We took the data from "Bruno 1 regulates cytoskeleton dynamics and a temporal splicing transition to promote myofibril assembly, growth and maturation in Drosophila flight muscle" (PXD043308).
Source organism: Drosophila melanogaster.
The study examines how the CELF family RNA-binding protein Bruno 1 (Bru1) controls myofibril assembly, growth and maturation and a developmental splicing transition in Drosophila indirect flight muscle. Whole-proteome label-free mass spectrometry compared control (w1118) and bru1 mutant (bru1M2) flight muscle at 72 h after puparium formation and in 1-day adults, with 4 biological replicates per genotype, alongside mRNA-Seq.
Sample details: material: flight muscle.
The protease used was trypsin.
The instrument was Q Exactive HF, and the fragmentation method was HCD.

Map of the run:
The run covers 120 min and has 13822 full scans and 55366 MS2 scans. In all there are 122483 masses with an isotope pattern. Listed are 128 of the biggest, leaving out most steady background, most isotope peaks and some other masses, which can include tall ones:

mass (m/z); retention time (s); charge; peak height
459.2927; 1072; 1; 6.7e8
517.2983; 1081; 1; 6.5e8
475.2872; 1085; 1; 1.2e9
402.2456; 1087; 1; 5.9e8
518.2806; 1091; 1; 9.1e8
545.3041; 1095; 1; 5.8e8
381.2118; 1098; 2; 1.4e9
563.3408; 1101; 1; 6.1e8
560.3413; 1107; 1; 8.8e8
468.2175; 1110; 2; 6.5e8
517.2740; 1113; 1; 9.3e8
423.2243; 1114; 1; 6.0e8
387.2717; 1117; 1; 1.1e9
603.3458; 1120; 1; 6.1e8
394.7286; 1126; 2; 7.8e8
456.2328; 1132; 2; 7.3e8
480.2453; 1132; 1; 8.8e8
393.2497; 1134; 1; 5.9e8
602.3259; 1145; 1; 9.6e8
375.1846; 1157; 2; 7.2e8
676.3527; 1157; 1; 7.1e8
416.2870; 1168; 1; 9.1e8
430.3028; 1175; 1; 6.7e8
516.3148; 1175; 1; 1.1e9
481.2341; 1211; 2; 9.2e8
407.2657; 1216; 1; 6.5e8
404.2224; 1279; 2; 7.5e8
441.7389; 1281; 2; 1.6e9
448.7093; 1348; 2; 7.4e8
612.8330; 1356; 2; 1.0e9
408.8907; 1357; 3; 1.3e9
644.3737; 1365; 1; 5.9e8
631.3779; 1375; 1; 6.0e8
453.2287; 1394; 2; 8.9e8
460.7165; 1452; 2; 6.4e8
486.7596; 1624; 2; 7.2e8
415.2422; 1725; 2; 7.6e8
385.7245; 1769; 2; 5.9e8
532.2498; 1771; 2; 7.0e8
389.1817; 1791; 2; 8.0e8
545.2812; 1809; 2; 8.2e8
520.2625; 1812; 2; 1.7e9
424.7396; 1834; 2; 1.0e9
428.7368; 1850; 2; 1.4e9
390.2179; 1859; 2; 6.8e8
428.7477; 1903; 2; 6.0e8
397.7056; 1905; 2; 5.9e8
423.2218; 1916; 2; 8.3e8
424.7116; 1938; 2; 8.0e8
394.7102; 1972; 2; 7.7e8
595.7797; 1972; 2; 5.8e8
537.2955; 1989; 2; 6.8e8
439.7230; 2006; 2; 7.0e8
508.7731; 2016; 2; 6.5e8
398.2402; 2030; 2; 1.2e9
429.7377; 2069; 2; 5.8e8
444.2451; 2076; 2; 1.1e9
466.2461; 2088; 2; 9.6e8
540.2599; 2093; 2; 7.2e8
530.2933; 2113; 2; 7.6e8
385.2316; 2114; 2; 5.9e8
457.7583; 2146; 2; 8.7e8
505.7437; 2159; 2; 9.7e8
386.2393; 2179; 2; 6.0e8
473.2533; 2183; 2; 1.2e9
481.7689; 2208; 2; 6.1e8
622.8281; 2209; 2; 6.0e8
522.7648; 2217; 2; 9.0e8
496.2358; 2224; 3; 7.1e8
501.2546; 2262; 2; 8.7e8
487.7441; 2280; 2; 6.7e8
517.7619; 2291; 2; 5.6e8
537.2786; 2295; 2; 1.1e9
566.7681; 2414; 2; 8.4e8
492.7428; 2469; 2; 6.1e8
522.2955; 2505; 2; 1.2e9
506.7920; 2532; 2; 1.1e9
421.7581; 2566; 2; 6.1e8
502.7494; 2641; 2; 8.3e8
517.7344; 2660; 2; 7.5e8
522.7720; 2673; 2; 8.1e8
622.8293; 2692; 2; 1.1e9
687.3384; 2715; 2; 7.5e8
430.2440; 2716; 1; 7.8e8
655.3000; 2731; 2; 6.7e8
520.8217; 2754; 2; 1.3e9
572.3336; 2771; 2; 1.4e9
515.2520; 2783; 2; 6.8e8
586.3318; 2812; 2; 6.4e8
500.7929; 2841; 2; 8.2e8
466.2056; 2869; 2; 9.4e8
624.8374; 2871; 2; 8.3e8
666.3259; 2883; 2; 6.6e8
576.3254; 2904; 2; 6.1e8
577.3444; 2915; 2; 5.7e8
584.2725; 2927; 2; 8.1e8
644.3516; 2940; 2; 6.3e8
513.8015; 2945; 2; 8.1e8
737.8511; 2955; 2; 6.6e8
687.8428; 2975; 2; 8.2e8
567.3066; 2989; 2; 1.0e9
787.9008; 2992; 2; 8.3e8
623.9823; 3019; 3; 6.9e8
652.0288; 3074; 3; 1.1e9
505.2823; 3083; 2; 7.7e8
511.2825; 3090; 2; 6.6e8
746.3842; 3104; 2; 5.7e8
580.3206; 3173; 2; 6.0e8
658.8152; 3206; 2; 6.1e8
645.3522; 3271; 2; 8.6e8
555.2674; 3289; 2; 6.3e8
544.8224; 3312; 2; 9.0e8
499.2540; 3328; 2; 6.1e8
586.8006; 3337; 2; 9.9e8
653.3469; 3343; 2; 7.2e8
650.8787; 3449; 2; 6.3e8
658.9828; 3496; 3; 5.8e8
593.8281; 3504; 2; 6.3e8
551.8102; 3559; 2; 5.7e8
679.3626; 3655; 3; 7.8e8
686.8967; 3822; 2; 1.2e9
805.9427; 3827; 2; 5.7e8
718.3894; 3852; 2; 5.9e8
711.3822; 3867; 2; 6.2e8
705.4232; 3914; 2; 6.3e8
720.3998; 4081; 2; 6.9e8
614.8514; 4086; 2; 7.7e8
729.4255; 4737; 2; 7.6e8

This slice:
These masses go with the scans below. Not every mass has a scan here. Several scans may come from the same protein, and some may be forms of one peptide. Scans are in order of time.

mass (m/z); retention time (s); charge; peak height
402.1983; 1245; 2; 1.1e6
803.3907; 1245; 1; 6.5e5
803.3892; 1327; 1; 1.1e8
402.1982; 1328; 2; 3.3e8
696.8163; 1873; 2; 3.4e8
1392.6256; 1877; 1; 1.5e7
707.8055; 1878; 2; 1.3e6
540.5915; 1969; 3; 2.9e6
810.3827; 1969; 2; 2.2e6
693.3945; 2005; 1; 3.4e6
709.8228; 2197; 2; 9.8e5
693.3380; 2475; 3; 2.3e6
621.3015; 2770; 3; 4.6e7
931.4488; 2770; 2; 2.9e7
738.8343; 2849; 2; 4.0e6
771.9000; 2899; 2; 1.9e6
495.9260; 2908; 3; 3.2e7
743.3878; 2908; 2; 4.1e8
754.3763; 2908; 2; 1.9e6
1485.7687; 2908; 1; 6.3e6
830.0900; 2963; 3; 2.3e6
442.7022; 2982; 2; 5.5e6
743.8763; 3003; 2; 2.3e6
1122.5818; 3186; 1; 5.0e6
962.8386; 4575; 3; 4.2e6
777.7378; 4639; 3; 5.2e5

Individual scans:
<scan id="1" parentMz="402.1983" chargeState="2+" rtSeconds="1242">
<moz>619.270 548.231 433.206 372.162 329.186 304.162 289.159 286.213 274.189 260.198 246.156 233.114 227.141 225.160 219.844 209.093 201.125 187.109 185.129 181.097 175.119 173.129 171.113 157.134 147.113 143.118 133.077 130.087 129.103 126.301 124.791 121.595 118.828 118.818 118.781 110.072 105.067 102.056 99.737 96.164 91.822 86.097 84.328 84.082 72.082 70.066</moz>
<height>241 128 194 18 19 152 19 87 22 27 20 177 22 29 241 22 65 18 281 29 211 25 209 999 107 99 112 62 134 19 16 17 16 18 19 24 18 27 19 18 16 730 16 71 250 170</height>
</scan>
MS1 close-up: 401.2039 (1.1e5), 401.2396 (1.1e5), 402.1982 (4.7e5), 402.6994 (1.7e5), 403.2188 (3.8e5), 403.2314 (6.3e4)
Best hit: ALADEER
Confidence: confident
What each peak is: y1 (175.12), y2 (304.16), y3 (433.21), y4 (548.23), y5 (619.27), b2 (185.13), a2 (157.13), L/I immonium (86.10), E immonium (102.06)

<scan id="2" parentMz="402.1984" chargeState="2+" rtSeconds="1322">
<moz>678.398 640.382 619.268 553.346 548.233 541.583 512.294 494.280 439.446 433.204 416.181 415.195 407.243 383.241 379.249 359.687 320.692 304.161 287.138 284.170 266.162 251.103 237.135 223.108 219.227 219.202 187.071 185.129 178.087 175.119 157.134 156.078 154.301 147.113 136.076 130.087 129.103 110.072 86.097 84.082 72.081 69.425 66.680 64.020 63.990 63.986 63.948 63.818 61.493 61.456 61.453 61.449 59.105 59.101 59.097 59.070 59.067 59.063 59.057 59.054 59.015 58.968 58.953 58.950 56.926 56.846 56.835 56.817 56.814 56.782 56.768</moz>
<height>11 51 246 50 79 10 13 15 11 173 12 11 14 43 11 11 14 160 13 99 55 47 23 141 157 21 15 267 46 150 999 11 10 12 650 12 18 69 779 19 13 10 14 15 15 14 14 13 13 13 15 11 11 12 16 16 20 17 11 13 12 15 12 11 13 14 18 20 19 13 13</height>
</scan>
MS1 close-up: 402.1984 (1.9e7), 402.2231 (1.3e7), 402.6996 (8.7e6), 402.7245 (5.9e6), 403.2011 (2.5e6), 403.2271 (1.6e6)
The same precursor as scan 1. Shared peaks include scan 1's b2, y1, y2, y3, y4 and y5.
Best hit: ALADEER
Confidence: confident
What each peak is: y1 (175.12), y2 (304.16), y3 (433.20), y4 (548.23), y5 (619.27), b2 (185.13), y2-NH3 (287.14), y3-H2O (415.20), y3-NH3 (416.18), a2 (157.13), AD internal (187.07), L/I immonium (86.10)

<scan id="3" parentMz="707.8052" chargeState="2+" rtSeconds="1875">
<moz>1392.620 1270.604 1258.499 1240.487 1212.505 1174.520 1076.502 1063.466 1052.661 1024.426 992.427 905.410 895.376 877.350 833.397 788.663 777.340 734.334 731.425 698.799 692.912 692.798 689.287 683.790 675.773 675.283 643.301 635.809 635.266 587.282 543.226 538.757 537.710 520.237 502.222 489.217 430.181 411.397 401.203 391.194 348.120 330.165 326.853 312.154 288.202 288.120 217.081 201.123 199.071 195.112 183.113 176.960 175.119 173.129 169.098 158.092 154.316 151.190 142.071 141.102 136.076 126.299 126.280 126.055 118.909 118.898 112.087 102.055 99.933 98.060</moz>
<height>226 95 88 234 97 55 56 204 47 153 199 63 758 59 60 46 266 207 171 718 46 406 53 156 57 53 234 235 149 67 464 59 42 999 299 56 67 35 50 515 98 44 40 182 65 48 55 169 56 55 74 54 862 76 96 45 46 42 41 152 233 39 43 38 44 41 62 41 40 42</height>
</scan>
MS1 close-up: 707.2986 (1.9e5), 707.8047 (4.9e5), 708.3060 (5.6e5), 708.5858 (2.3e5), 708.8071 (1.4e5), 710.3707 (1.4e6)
Best hit: LSEASQAADESER with a sodium ion in place of a proton (+21.982 Da); the site is not settled
Confidence: probable
What each peak is: y1 (175.12), y3 (391.19), y4 (520.24), y5 (635.27), y7 (777.34), y9 (992.43), y10 (1063.47), b2 (201.12), b9 (895.38), b10 (1024.43), b12 (1240.49), y1-NH3 (158.09), y4-H2O (502.22), b2-H2O (183.11), a2 (173.13), a12 (1212.51), precursor-H2O++ (698.80), ES-H2O internal (199.07), ES internal (217.08), E immonium (102.06), R-NH3 immonium (112.09)

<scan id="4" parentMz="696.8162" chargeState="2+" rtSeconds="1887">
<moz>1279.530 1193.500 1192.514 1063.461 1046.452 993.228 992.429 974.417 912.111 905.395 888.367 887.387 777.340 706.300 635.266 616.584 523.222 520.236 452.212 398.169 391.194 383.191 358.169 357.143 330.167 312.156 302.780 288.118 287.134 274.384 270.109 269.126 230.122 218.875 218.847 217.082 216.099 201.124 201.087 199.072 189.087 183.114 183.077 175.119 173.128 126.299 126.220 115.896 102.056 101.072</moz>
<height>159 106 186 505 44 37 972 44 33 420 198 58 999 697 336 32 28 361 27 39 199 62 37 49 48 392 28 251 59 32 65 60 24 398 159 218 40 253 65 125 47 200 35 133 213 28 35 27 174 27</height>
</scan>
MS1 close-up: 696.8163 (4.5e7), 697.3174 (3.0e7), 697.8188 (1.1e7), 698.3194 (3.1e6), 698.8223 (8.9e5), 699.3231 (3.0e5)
Compared with scan 3, this peptide measures about 21.98 Da lighter. Shared peaks include scan 3's b2, y1, y3, y4, y5, y7, y9 and y10.
Best hit: LSEASQAADESER
Confidence: confident
What each peak is: y1 (175.12), y3 (391.19), y4 (520.24), y5 (635.27), y6 (706.30), y7 (777.34), y8 (905.40), y9 (992.43), y10 (1063.46), y11 (1192.51), y12 (1279.53), b2 (201.12), b3 (330.17), y2-NH3 (287.13), y8-H2O (887.39), y8-NH3 (888.37), y9-H2O (974.42), y10-NH3 (1046.45), b2-H2O (183.11), b3-H2O (312.16), b4-H2O (383.19), a2 (173.13), EA-H2O internal (183.08), SE-CO internal (189.09), SE-H2O internal (199.07), EA internal (201.09), SQ internal (216.10), SE internal (217.08), SEA-H2O internal (270.11), SEA internal (288.12), ASQA internal (358.17), Q immonium (101.07), E immonium (102.06)

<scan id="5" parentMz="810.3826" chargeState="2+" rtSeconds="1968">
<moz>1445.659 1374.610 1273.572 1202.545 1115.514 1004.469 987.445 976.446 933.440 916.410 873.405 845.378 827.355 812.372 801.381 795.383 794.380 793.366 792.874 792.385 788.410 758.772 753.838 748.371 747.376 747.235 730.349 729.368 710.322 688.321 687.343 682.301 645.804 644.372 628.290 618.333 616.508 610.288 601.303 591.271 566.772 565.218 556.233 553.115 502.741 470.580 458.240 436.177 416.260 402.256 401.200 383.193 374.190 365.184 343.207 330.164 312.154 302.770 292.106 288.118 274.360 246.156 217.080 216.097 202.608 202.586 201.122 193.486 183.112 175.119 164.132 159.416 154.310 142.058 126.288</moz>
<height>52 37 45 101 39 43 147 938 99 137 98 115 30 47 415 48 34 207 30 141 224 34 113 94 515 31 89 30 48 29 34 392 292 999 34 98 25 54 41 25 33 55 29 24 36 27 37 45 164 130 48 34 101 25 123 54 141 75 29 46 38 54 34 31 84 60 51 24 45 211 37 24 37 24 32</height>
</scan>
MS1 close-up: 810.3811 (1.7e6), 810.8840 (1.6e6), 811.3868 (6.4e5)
Relative to scan 4, this peptide measures about 227.13 Da heavier. Recurring here: that scan's b2, b3 and y1. Moved by the same mass: that scan's y3 to 618.33 (y5 here), y4 to 747.38 (y6 here), y6 to 933.44 (y8 here), y7 to 1004.47 (y9 here).
Best hit: LSEASQAADESERAR
Confidence: confident
What each peak is: y1 (175.12), y2 (246.16), y3 (402.26), y5 (618.33), y6 (747.38), y8 (933.44), y9 (1004.47), y9++ (502.74), y10++ (566.77), y11++ (610.29), y12++ (645.80), y13++ (710.32), y14++ (753.84), b2 (201.12), b3 (330.16), b4 (401.20), b7 (687.34), b9 (873.41), b13 (1374.61), b14 (1445.66), y5-NH3 (601.30), y6-H2O (729.37), y6-NH3 (730.35), y7-NH3 (845.38), y8-NH3 (916.41), y9-NH3 (987.45), y10-NH3 (1115.51), y11-NH3 (1202.55), y12-NH3 (1273.57), b2-H2O (183.11), b3-H2O (312.15), b4-H2O (383.19), precursor-H2O++ (801.38), SQ internal (216.10), SE internal (217.08), SEA internal (288.12)

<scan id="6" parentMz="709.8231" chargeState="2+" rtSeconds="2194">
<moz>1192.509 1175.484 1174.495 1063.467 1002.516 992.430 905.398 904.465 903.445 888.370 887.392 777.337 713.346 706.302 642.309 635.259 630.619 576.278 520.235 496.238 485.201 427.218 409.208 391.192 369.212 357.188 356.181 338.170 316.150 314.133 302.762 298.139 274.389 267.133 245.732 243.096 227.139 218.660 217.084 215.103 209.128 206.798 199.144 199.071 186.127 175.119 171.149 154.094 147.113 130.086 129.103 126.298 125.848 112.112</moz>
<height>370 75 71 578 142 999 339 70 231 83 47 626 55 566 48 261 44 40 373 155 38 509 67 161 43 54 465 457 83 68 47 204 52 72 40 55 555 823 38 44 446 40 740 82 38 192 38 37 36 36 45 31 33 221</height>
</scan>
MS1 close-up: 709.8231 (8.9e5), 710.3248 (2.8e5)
Relative to scan 4, this peptide measures about 26.01 Da heavier. Shared peaks include that scan's y4, y5, y6, y7, y8, y9, y10 and y11. Shifted by that mass: that scan's b2 to 227.14, b3 to 356.18.
Best hit: [Delta:H(2)C(2)]-LSEASQAADESER
Confidence: likely
What each peak is: y1 (175.12), y3 (391.19), y4 (520.24), y5 (635.26), y6 (706.30), y7 (777.34), y8 (905.40), y9 (992.43), y10 (1063.47), y11 (1192.51), b2 (227.14), b3 (356.18), b4 (427.22), b6 (642.31), b7 (713.35), y8-H2O (887.39), y8-NH3 (888.37), y11-H2O (1174.50), y11-NH3 (1175.48), b2-H2O (209.13), b3-H2O (338.17), b4-H2O (409.21), b5-H2O (496.24), a1 (112.11), a2 (199.14), SE-H2O internal (199.07), SE internal (217.08)

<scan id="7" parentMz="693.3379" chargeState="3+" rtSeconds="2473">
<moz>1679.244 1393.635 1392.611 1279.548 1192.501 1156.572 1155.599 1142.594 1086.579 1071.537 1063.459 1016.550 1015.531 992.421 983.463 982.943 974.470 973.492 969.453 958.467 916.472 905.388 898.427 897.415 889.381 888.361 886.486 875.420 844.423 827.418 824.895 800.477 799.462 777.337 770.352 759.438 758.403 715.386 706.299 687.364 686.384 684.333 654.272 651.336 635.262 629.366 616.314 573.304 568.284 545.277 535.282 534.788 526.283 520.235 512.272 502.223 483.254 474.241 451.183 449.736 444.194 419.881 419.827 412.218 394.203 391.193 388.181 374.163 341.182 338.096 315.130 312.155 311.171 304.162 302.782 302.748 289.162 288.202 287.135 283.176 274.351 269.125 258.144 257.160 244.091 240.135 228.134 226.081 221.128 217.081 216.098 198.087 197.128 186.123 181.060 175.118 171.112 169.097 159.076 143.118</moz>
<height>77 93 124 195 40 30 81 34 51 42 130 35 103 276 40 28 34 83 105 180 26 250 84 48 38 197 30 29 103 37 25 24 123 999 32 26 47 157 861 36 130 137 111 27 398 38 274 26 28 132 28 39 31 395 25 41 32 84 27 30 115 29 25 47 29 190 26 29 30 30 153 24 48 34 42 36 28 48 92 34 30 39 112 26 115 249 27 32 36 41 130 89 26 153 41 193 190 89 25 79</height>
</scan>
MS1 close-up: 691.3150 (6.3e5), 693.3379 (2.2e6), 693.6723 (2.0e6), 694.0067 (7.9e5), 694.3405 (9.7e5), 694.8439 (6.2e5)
Compared with scan 4, this peptide measures about 685.37 Da heavier. Shared peaks include scan 4's y5, y6, y7, y8, y9, y10, y11 and y12. Shifted by that mass: that scan's b2 to 886.49 (b9 here), b3 to 1015.53 (b10 here).
Best hit: LGSATAK[Carbamidomethyl]LSEASQAADESER
Confidence: likely
What each peak is: y1 (175.12), y2 (304.16), y3 (391.19), y4 (520.24), y5 (635.26), y6 (706.30), y7 (777.34), y8 (905.39), y9 (992.42), y10 (1063.46), y11 (1192.50), y12 (1279.55), y13 (1392.61), y15++ (824.90), y16++ (875.42), y19++ (982.94), b2 (171.11), b3 (258.14), b7 (686.38), b8 (799.46), b9 (886.49), b10 (1015.53), b11 (1086.58), b13++ (651.34), b17++ (844.42), y2-NH3 (287.14), y3-NH3 (374.16), y4-H2O (502.22), y8-NH3 (888.36), y8-H2O++ (444.19), b3-H2O (240.14), b4-H2O (311.17), b5-H2O (412.22), b6-H2O (483.25), b11-H2O++ (534.79), b11-NH3++ (535.28), b12-H2O (1155.60), b12-NH3 (1156.57), a2 (143.12), SA internal (159.08), SQ-H2O internal (198.09), SQ internal (216.10), SE internal (217.08), AK[Carbamidomethyl] internal (257.16)

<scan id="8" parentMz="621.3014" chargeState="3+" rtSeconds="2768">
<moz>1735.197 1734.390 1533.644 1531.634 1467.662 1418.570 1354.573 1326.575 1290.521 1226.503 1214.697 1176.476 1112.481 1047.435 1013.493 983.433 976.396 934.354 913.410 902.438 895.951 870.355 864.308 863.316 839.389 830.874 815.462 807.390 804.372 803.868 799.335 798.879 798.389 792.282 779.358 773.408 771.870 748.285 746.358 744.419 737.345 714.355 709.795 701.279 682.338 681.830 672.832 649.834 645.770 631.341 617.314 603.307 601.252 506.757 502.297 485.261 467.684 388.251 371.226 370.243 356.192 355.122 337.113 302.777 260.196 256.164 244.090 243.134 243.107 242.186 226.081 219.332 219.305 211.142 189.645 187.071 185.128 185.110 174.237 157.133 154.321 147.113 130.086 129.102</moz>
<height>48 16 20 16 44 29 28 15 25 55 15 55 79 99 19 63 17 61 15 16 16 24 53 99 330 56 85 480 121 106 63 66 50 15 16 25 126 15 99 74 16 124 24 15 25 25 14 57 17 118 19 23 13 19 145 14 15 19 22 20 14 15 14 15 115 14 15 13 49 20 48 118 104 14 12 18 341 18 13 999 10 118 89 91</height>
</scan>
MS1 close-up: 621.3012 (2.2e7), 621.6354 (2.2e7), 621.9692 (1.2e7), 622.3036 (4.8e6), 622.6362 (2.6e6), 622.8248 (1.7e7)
Best hit: ALADEERM[Oxidation]DALENQLK
Confidence: confident
What each peak is: y1 (147.11), y2 (260.20), y3 (388.25), y4 (502.30), y5 (631.34), y6 (744.42), y7 (815.46), y10++ (617.31), y11++ (681.83), y12++ (746.36), y13++ (803.87), y14++ (839.39), b2 (185.13), b3 (256.16), b9 (1047.44), y1-H2O (129.10), y1-NH3 (130.09), y2-H2O (242.19), y3-H2O (370.24), y3-NH3 (371.23), y11-CH4SO++ (649.83), y11-H2O++ (672.83), y12-CH4SO++ (714.36), y12-H2O++ (737.35), y13-CH4SO++ (771.87), y14-CH4SO++ (807.39), y14-NH3++ (830.87), a2 (157.13), AD internal (187.07), EN-H2O internal (226.08), NQ internal (243.11), LE internal (243.13), EN internal (244.09), NQL internal (356.19), y11++ iso1 (682.34), y13++ iso1 (804.37)

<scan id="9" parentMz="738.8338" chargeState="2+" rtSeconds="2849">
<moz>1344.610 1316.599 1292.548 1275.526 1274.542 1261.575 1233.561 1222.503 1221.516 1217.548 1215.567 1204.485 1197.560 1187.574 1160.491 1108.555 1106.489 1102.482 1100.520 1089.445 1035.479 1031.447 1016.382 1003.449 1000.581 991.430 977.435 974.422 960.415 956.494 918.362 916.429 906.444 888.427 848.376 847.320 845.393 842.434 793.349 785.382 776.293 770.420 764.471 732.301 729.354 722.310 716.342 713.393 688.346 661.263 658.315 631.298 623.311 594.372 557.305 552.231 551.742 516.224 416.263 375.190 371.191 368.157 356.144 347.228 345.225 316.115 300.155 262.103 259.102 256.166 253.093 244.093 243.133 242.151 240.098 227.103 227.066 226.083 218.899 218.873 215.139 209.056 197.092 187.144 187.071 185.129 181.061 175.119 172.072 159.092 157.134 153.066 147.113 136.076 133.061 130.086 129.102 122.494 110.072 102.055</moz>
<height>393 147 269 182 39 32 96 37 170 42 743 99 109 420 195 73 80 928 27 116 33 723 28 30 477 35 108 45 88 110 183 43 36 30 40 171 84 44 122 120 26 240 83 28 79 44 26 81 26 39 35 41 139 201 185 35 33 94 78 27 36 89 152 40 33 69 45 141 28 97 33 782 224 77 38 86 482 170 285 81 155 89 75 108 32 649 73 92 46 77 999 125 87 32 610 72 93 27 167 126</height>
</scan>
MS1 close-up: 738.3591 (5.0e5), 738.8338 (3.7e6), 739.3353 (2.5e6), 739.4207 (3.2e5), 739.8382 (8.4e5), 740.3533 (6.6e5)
Compared with scan 2, the neutral mass is about 673.27 Da heavier. Recurring here: that scan's b2. Moved by the same mass: that scan's y1 to 848.38 (y7 here), y2 to 977.44 (y8 here), y3 to 1106.49 (y9 here), y4 to 1221.52 (y10 here), y5 to 1292.55 (y11 here).
Best hit: ALADEERMDALEN
Confidence: confident
What each peak is: y1 (133.06), y2 (262.10), y3 (375.19), y7 (848.38), y8 (977.44), y9 (1106.49), y10 (1221.52), y11 (1292.55), b2 (185.13), b3 (256.17), b4 (371.19), b7 (785.38), b8 (916.43), b9 (1031.45), b9++ (516.22), b10 (1102.48), b10++ (551.74), b11 (1215.57), b12 (1344.61), y2-H2O (244.09), y8-NH3 (960.42), y9-NH3 (1089.45), y10-NH3 (1204.49), y11-H2O (1274.54), y11-NH3 (1275.53), b11-H2O (1197.56), a2 (157.13), a8 (888.43), a9 (1003.45), a11 (1187.57), AD internal (187.07), LE-CO internal (215.14), LE internal (243.13), LAD internal (300.16), ADE internal (316.12), E immonium (102.06)

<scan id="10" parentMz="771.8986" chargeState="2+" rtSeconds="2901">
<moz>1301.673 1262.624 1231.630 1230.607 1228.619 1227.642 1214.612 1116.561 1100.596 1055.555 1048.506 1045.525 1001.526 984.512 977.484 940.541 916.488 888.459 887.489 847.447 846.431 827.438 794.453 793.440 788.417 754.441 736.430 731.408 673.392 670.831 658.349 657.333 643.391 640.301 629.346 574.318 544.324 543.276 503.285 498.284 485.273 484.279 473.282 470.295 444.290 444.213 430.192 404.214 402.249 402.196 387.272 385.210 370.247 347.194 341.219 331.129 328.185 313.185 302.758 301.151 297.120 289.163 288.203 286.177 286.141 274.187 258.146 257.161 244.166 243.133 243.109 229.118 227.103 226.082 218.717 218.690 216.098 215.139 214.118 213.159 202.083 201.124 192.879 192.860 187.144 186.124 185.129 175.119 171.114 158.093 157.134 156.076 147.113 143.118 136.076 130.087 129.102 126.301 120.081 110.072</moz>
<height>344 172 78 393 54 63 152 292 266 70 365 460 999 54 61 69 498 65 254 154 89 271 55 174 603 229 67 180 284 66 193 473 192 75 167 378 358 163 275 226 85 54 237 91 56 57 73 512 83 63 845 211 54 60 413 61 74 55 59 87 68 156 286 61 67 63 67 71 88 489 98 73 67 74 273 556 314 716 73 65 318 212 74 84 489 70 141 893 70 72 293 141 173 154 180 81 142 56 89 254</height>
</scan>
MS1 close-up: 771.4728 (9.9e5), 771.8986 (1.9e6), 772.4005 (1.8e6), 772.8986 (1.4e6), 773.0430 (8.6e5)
Best hit: ALQNAESE[Carbamidomethyl]VAALNR
Confidence: likely
What each peak is: y1 (175.12), y2 (289.16), y3 (402.25), y4 (473.28), y5 (544.32), y6 (643.39), y8 (916.49), y9 (1045.53), y10 (1116.56), y11 (1230.61), b2 (185.13), b3 (313.19), y1-NH3 (158.09), y12-H2O++ (670.83), a2 (157.13), SE[Carbamidomethyl]VA internal (444.21)

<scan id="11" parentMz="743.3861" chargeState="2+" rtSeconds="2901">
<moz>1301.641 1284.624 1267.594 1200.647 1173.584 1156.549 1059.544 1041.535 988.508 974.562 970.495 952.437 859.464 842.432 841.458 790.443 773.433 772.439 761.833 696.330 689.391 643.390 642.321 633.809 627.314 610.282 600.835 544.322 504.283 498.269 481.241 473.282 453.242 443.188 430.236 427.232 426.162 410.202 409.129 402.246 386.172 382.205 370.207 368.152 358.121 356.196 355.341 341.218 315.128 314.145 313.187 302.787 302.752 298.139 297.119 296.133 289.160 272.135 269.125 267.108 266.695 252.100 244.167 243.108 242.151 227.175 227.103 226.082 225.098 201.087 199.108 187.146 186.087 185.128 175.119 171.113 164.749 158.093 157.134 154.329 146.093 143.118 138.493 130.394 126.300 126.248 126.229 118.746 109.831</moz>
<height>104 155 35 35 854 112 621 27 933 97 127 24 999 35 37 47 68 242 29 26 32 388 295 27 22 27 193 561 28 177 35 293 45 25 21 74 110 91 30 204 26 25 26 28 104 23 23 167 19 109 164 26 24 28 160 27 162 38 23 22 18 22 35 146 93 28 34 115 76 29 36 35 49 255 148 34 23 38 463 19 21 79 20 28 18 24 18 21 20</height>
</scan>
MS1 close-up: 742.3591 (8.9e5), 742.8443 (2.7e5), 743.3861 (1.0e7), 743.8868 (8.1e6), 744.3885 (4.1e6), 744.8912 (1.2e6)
Best hit: ALQNAESEVAALNR
Confidence: confident
What each peak is: y1 (175.12), y2 (289.16), y3 (402.25), y4 (473.28), y5 (544.32), y6 (643.39), y7 (772.44), y8 (859.46), y8++ (430.24), y9 (988.51), y10 (1059.54), y11 (1173.58), y12 (1301.64), b2 (185.13), b3 (313.19), b4 (427.23), b5 (498.27), b6 (627.31), y1-NH3 (158.09), y2-NH3 (272.14), y8-H2O (841.46), y8-NH3 (842.43), y9-H2O (970.50), y10-H2O (1041.54), y11-NH3 (1156.55), y12-NH3 (1284.62), y12-H2O++ (642.32), b4-NH3 (410.20), b5-NH3 (481.24), b6-NH3 (610.28), b7-H2O (696.33), a2 (157.13), NA internal (186.09), AE internal (201.09), LQ internal (242.15), QN internal (243.11), NAE-H2O internal (297.12), QNA internal (314.15), NAE internal (315.13), LQN internal (356.20), AALN internal (370.21), QNAE internal (443.19)
Another precursor seems to contribute: GLDPEALTGKYPPK (2+, m/z 743.40): b2 (171.11), y2 (244.17), y3 (341.22), y4 (504.28), y7 (790.44), y9 (974.56)

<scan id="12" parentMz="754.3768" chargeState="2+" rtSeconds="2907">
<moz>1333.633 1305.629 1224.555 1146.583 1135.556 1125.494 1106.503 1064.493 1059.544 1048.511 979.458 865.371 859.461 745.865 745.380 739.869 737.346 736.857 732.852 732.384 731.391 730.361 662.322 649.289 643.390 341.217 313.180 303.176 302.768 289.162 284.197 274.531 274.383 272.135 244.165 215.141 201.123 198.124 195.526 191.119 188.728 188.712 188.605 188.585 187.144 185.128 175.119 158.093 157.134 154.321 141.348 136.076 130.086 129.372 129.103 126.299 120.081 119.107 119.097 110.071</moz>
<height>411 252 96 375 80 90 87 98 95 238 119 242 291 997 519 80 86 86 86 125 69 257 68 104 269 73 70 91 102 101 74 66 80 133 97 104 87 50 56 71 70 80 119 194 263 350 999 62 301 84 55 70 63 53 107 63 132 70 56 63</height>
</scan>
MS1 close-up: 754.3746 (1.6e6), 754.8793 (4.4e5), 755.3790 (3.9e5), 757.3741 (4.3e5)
Best hit: ALQNAESEVAALNR plus a sodium ion in place of a proton (+21.982 Da), site not determined
Confidence: possible
What each peak is: y1 (175.12), y2 (289.16), y6 (643.39), y8 (859.46), y12++ (662.32), b2 (185.13), b6 (649.29), b8 (865.37), b11 (1106.50), b13 (1333.63), y1-NH3 (158.09), y2-NH3 (272.14), y10-NH3 (1064.49), y12-H2O (1305.63), a2 (157.13), precursor-H2O++ (745.38), precursor-NH3++ (745.87)

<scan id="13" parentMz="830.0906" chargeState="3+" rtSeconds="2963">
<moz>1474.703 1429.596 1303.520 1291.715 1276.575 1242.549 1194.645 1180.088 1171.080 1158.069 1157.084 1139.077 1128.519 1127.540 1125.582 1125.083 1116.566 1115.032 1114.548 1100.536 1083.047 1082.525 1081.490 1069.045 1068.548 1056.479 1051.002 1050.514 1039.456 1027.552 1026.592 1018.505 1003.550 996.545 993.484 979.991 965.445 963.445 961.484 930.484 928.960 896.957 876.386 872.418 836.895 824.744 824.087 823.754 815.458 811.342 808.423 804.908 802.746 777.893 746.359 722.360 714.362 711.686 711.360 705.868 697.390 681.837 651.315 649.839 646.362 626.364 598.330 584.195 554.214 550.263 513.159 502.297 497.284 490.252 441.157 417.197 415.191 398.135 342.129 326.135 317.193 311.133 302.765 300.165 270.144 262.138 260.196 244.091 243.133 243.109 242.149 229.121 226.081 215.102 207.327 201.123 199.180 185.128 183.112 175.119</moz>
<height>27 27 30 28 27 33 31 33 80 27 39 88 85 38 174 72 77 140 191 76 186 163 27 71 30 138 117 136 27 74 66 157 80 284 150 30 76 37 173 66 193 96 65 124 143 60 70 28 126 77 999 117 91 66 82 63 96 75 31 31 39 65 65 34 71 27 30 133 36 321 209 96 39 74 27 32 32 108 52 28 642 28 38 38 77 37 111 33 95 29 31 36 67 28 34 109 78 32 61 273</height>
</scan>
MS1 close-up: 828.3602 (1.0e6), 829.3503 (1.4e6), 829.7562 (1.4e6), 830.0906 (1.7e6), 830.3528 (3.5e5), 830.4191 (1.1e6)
Best hit: ILENRALADEERM[Oxidation]DALENQLK via the M+1 peak
Confidence: confident
What each peak is: y2 (260.20), y4 (502.30), y7 (815.46), y8 (930.48), y11++ (681.84), y12++ (746.36), b5 (626.36), b6 (697.39), b9 (996.55), b10 (1125.58), b12++ (705.87), b14++ (836.90), b15++ (872.42), b16++ (928.96), b17++ (993.48), b18++ (1050.51), b19++ (1114.55), b20++ (1171.08), y11-CH4SO++ (649.84), y12-NH3 (1474.70), y12-CH4SO++ (714.36), a2 (199.18), precursor-CH4SO+++ (808.42), precursor-H2O+++ (823.75), precursor-NH3+++ (824.09), EER internal (415.19)

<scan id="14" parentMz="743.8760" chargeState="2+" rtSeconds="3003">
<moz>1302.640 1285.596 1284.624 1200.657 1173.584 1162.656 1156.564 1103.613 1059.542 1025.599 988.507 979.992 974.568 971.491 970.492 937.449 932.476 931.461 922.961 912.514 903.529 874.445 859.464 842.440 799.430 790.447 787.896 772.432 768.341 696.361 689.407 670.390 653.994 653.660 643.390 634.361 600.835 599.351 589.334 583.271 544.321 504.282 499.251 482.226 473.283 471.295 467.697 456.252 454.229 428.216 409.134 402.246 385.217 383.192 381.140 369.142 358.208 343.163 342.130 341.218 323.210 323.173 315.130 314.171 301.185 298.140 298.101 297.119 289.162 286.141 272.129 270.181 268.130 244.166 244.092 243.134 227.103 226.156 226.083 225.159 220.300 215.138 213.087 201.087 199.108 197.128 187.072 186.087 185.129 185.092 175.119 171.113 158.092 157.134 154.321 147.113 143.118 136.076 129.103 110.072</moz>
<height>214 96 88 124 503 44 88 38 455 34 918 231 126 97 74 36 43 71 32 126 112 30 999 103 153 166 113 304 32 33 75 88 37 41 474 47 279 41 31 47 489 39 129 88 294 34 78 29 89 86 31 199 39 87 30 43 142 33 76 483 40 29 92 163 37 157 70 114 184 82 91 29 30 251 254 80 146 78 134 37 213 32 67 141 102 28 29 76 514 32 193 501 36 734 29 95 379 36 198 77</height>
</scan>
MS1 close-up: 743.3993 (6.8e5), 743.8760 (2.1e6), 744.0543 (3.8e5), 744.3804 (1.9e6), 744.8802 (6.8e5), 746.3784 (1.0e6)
Against scan 11, the neutral mass is about 0.98 Da heavier. The peaks in common include that scan's y4, y5, y6, y7, y8, y9, y10 and y11. Moved by the same mass: that scan's b3 to 314.17, b4 to 428.22, b5 to 499.25, y12 to 1302.64.
Best hit: ALQ[Deamidated]NAESEVAALNR
Confidence: confident
What each peak is: y1 (175.12), y2 (289.16), y3 (402.25), y4 (473.28), y5 (544.32), y6 (643.39), y7 (772.43), y8 (859.46), y9 (988.51), y10 (1059.54), y11 (1173.58), y12 (1302.64), b2 (185.13), b3 (314.17), b4 (428.22), b5 (499.25), y1-NH3 (158.09), y3-NH3 (385.22), y4-NH3 (456.25), y8-NH3 (842.44), y9-H2O (970.49), y11-NH3 (1156.56), y12-H2O (1284.62), y12-NH3 (1285.60), b5-NH3 (482.23), a2 (157.13), VA-CO internal (143.12), VA internal (171.11), NA internal (186.09), AE internal (201.09), LQ[Deamidated]-CO internal (215.14), LQ[Deamidated] internal (243.13), Q[Deamidated]N internal (244.09), Q[Deamidated]NA internal (315.13)

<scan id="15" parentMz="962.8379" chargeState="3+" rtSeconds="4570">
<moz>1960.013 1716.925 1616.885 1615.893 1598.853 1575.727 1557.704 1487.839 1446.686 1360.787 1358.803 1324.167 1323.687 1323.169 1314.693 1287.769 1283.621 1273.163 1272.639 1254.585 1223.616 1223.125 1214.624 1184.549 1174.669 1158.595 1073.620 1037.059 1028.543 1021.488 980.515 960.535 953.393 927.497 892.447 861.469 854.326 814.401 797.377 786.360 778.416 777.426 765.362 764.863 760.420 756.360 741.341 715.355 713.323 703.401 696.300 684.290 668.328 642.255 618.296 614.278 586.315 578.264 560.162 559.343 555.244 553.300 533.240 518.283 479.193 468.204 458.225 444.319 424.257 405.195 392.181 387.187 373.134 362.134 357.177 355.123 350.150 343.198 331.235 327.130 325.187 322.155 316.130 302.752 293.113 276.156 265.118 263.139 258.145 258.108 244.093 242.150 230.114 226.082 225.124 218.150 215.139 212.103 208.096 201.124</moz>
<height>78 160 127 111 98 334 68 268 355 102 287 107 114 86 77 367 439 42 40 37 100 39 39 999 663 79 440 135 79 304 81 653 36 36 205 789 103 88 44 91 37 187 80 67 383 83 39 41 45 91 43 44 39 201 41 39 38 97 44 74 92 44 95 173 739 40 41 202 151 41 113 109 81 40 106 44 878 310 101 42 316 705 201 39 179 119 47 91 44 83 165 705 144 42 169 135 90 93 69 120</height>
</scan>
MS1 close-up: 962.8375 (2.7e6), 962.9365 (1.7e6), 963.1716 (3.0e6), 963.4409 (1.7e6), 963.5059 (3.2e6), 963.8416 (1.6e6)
Best hit: IQTVENELDQTQEALTLVTGK[Carbamidomethyl]LEEK
Confidence: probable
What each peak is: y2 (276.16), y3 (405.20), y4 (518.28), y5 (703.40), y6 (760.42), y7 (861.47), y8 (960.54), y9 (1073.62), y10 (1174.67), y12 (1358.80), y13 (1487.84), y14 (1615.89), y15 (1716.93), y17 (1960.01), y17++ (980.52), y18++ (1037.06), y20++ (1158.60), y21++ (1223.13), y23++ (1323.17), b2 (242.15), b3 (343.20), b7 (814.40), y2-H2O (258.15), y3-H2O (387.19), y14-NH3 (1598.85), y18-NH3++ (1028.54), b2-NH3 (225.12), b3-H2O (325.19), b4-H2O (424.26), b5-H2O (553.30), b6-NH3 (668.33), b7-NH3 (797.38), b11-NH3 (1254.59), TV internal (201.12), QT-H2O internal (212.10), LT internal (215.14), EN-H2O internal (226.08), QT internal (230.11), EN internal (244.09), QE internal (258.11), ENE-H2O internal (355.12), NEL internal (357.18), ENE internal (373.13), QTVE internal (458.23), y21++ iso1 (1223.62), y14 iso1 (1616.89)

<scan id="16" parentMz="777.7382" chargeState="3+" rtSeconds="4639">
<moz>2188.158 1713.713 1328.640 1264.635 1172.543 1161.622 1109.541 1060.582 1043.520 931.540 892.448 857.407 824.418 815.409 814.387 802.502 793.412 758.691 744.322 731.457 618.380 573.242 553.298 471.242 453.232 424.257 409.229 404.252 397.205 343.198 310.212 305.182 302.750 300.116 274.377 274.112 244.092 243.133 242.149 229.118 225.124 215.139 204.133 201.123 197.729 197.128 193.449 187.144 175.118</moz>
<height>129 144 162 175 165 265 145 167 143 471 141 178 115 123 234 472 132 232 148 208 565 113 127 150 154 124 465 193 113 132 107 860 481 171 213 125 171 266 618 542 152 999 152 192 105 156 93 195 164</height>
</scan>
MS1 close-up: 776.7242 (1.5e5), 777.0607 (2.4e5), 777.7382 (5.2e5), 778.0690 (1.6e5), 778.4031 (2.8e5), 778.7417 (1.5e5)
Against scan 15, this peptide measures about 555.30 Da lighter. Recurring here: scan 15's b2, b3 and b7. Moved by the same mass: scan 15's y14 to 1060.58 (y10 here), y15 to 1161.62 (y11 here).
Best hit: IQTVENELDQTQ[Deamidated]EALTLVTGK
Confidence: confident
What each peak is: y2 (204.13), y3 (305.18), y4 (404.25), y6 (618.38), y7 (731.46), y8 (802.50), y9 (931.54), y10 (1060.58), y11 (1161.62), y20++ (1109.54), b2 (242.15), b3 (343.20), b7 (814.39), y15-NH3++ (815.41), b2-NH3 (225.12), b4-H2O (424.26), b5-H2O (553.30), LT-CO internal (187.14), LT-H2O internal (197.13), TV internal (201.12), LT internal (215.14), VE internal (229.12), EL internal (243.13), EN internal (244.09)

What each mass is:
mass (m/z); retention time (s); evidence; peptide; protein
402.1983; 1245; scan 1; ALADEER; Tm1
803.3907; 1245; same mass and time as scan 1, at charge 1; ALADEER; Tm1
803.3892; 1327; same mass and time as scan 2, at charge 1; ALADEER; Tm1
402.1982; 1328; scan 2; ALADEER; Tm1
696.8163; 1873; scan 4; LSEASQAADESER; Tm1
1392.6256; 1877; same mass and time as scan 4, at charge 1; LSEASQAADESER; Tm1
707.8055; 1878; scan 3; LSEASQAADESER + a sodium ion in place of a proton (+21.982 Da) (site open); Tm1
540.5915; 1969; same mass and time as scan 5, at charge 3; LSEASQAADESERAR; Tm1
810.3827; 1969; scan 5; LSEASQAADESERAR; Tm1
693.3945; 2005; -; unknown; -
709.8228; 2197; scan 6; [Delta:H(2)C(2)]-LSEASQAADESER (uncertain); Tm1, if the peptide is right
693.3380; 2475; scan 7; LGSATAK[Carbamidomethyl]LSEASQAADESER (uncertain); Tm1, if the peptide is right
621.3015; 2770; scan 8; ALADEERM[Oxidation]DALENQLK; Tm1
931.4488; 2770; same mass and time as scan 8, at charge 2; ALADEERM[Oxidation]DALENQLK; Tm1
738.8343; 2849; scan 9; ALADEERMDALEN; Tm1
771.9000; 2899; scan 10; ALQNAESE[Carbamidomethyl]VAALNR (uncertain); Tm1, if the peptide is right
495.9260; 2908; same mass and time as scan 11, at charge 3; ALQNAESEVAALNR; Tm1
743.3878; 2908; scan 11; ALQNAESEVAALNR; Tm1
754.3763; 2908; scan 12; ALQNAESEVAALNR and a sodium ion in place of a proton (+21.982 Da), position not fixed by the fragments (only a guess); Tm1, if the peptide is right
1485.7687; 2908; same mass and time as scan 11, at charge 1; ALQNAESEVAALNR; Tm1
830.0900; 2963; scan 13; ILENRALADEERM[Oxidation]DALENQLK via the M+1 peak; Tm1
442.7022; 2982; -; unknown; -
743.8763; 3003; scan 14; ALQ[Deamidated]NAESEVAALNR; Tm1
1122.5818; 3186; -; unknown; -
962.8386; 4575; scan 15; IQTVENELDQTQEALTLVTGK[Carbamidomethyl]LEEK; Tm1
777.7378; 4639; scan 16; IQTVENELDQTQ[Deamidated]EALTLVTGK; Tm1

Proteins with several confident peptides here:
- Scans 1, 2, 3, 4, 5, 8, 9, 11, 13, 14, 15 and 16: 9 peptides of Tropomyosin-1, isoforms 33/34 (Tm1, P49455). These scans cover residues 50-74, 77-90, 113-127 and 129-149 of its 518 residues. Scans 6, 7, 10 and 12 may belong here too.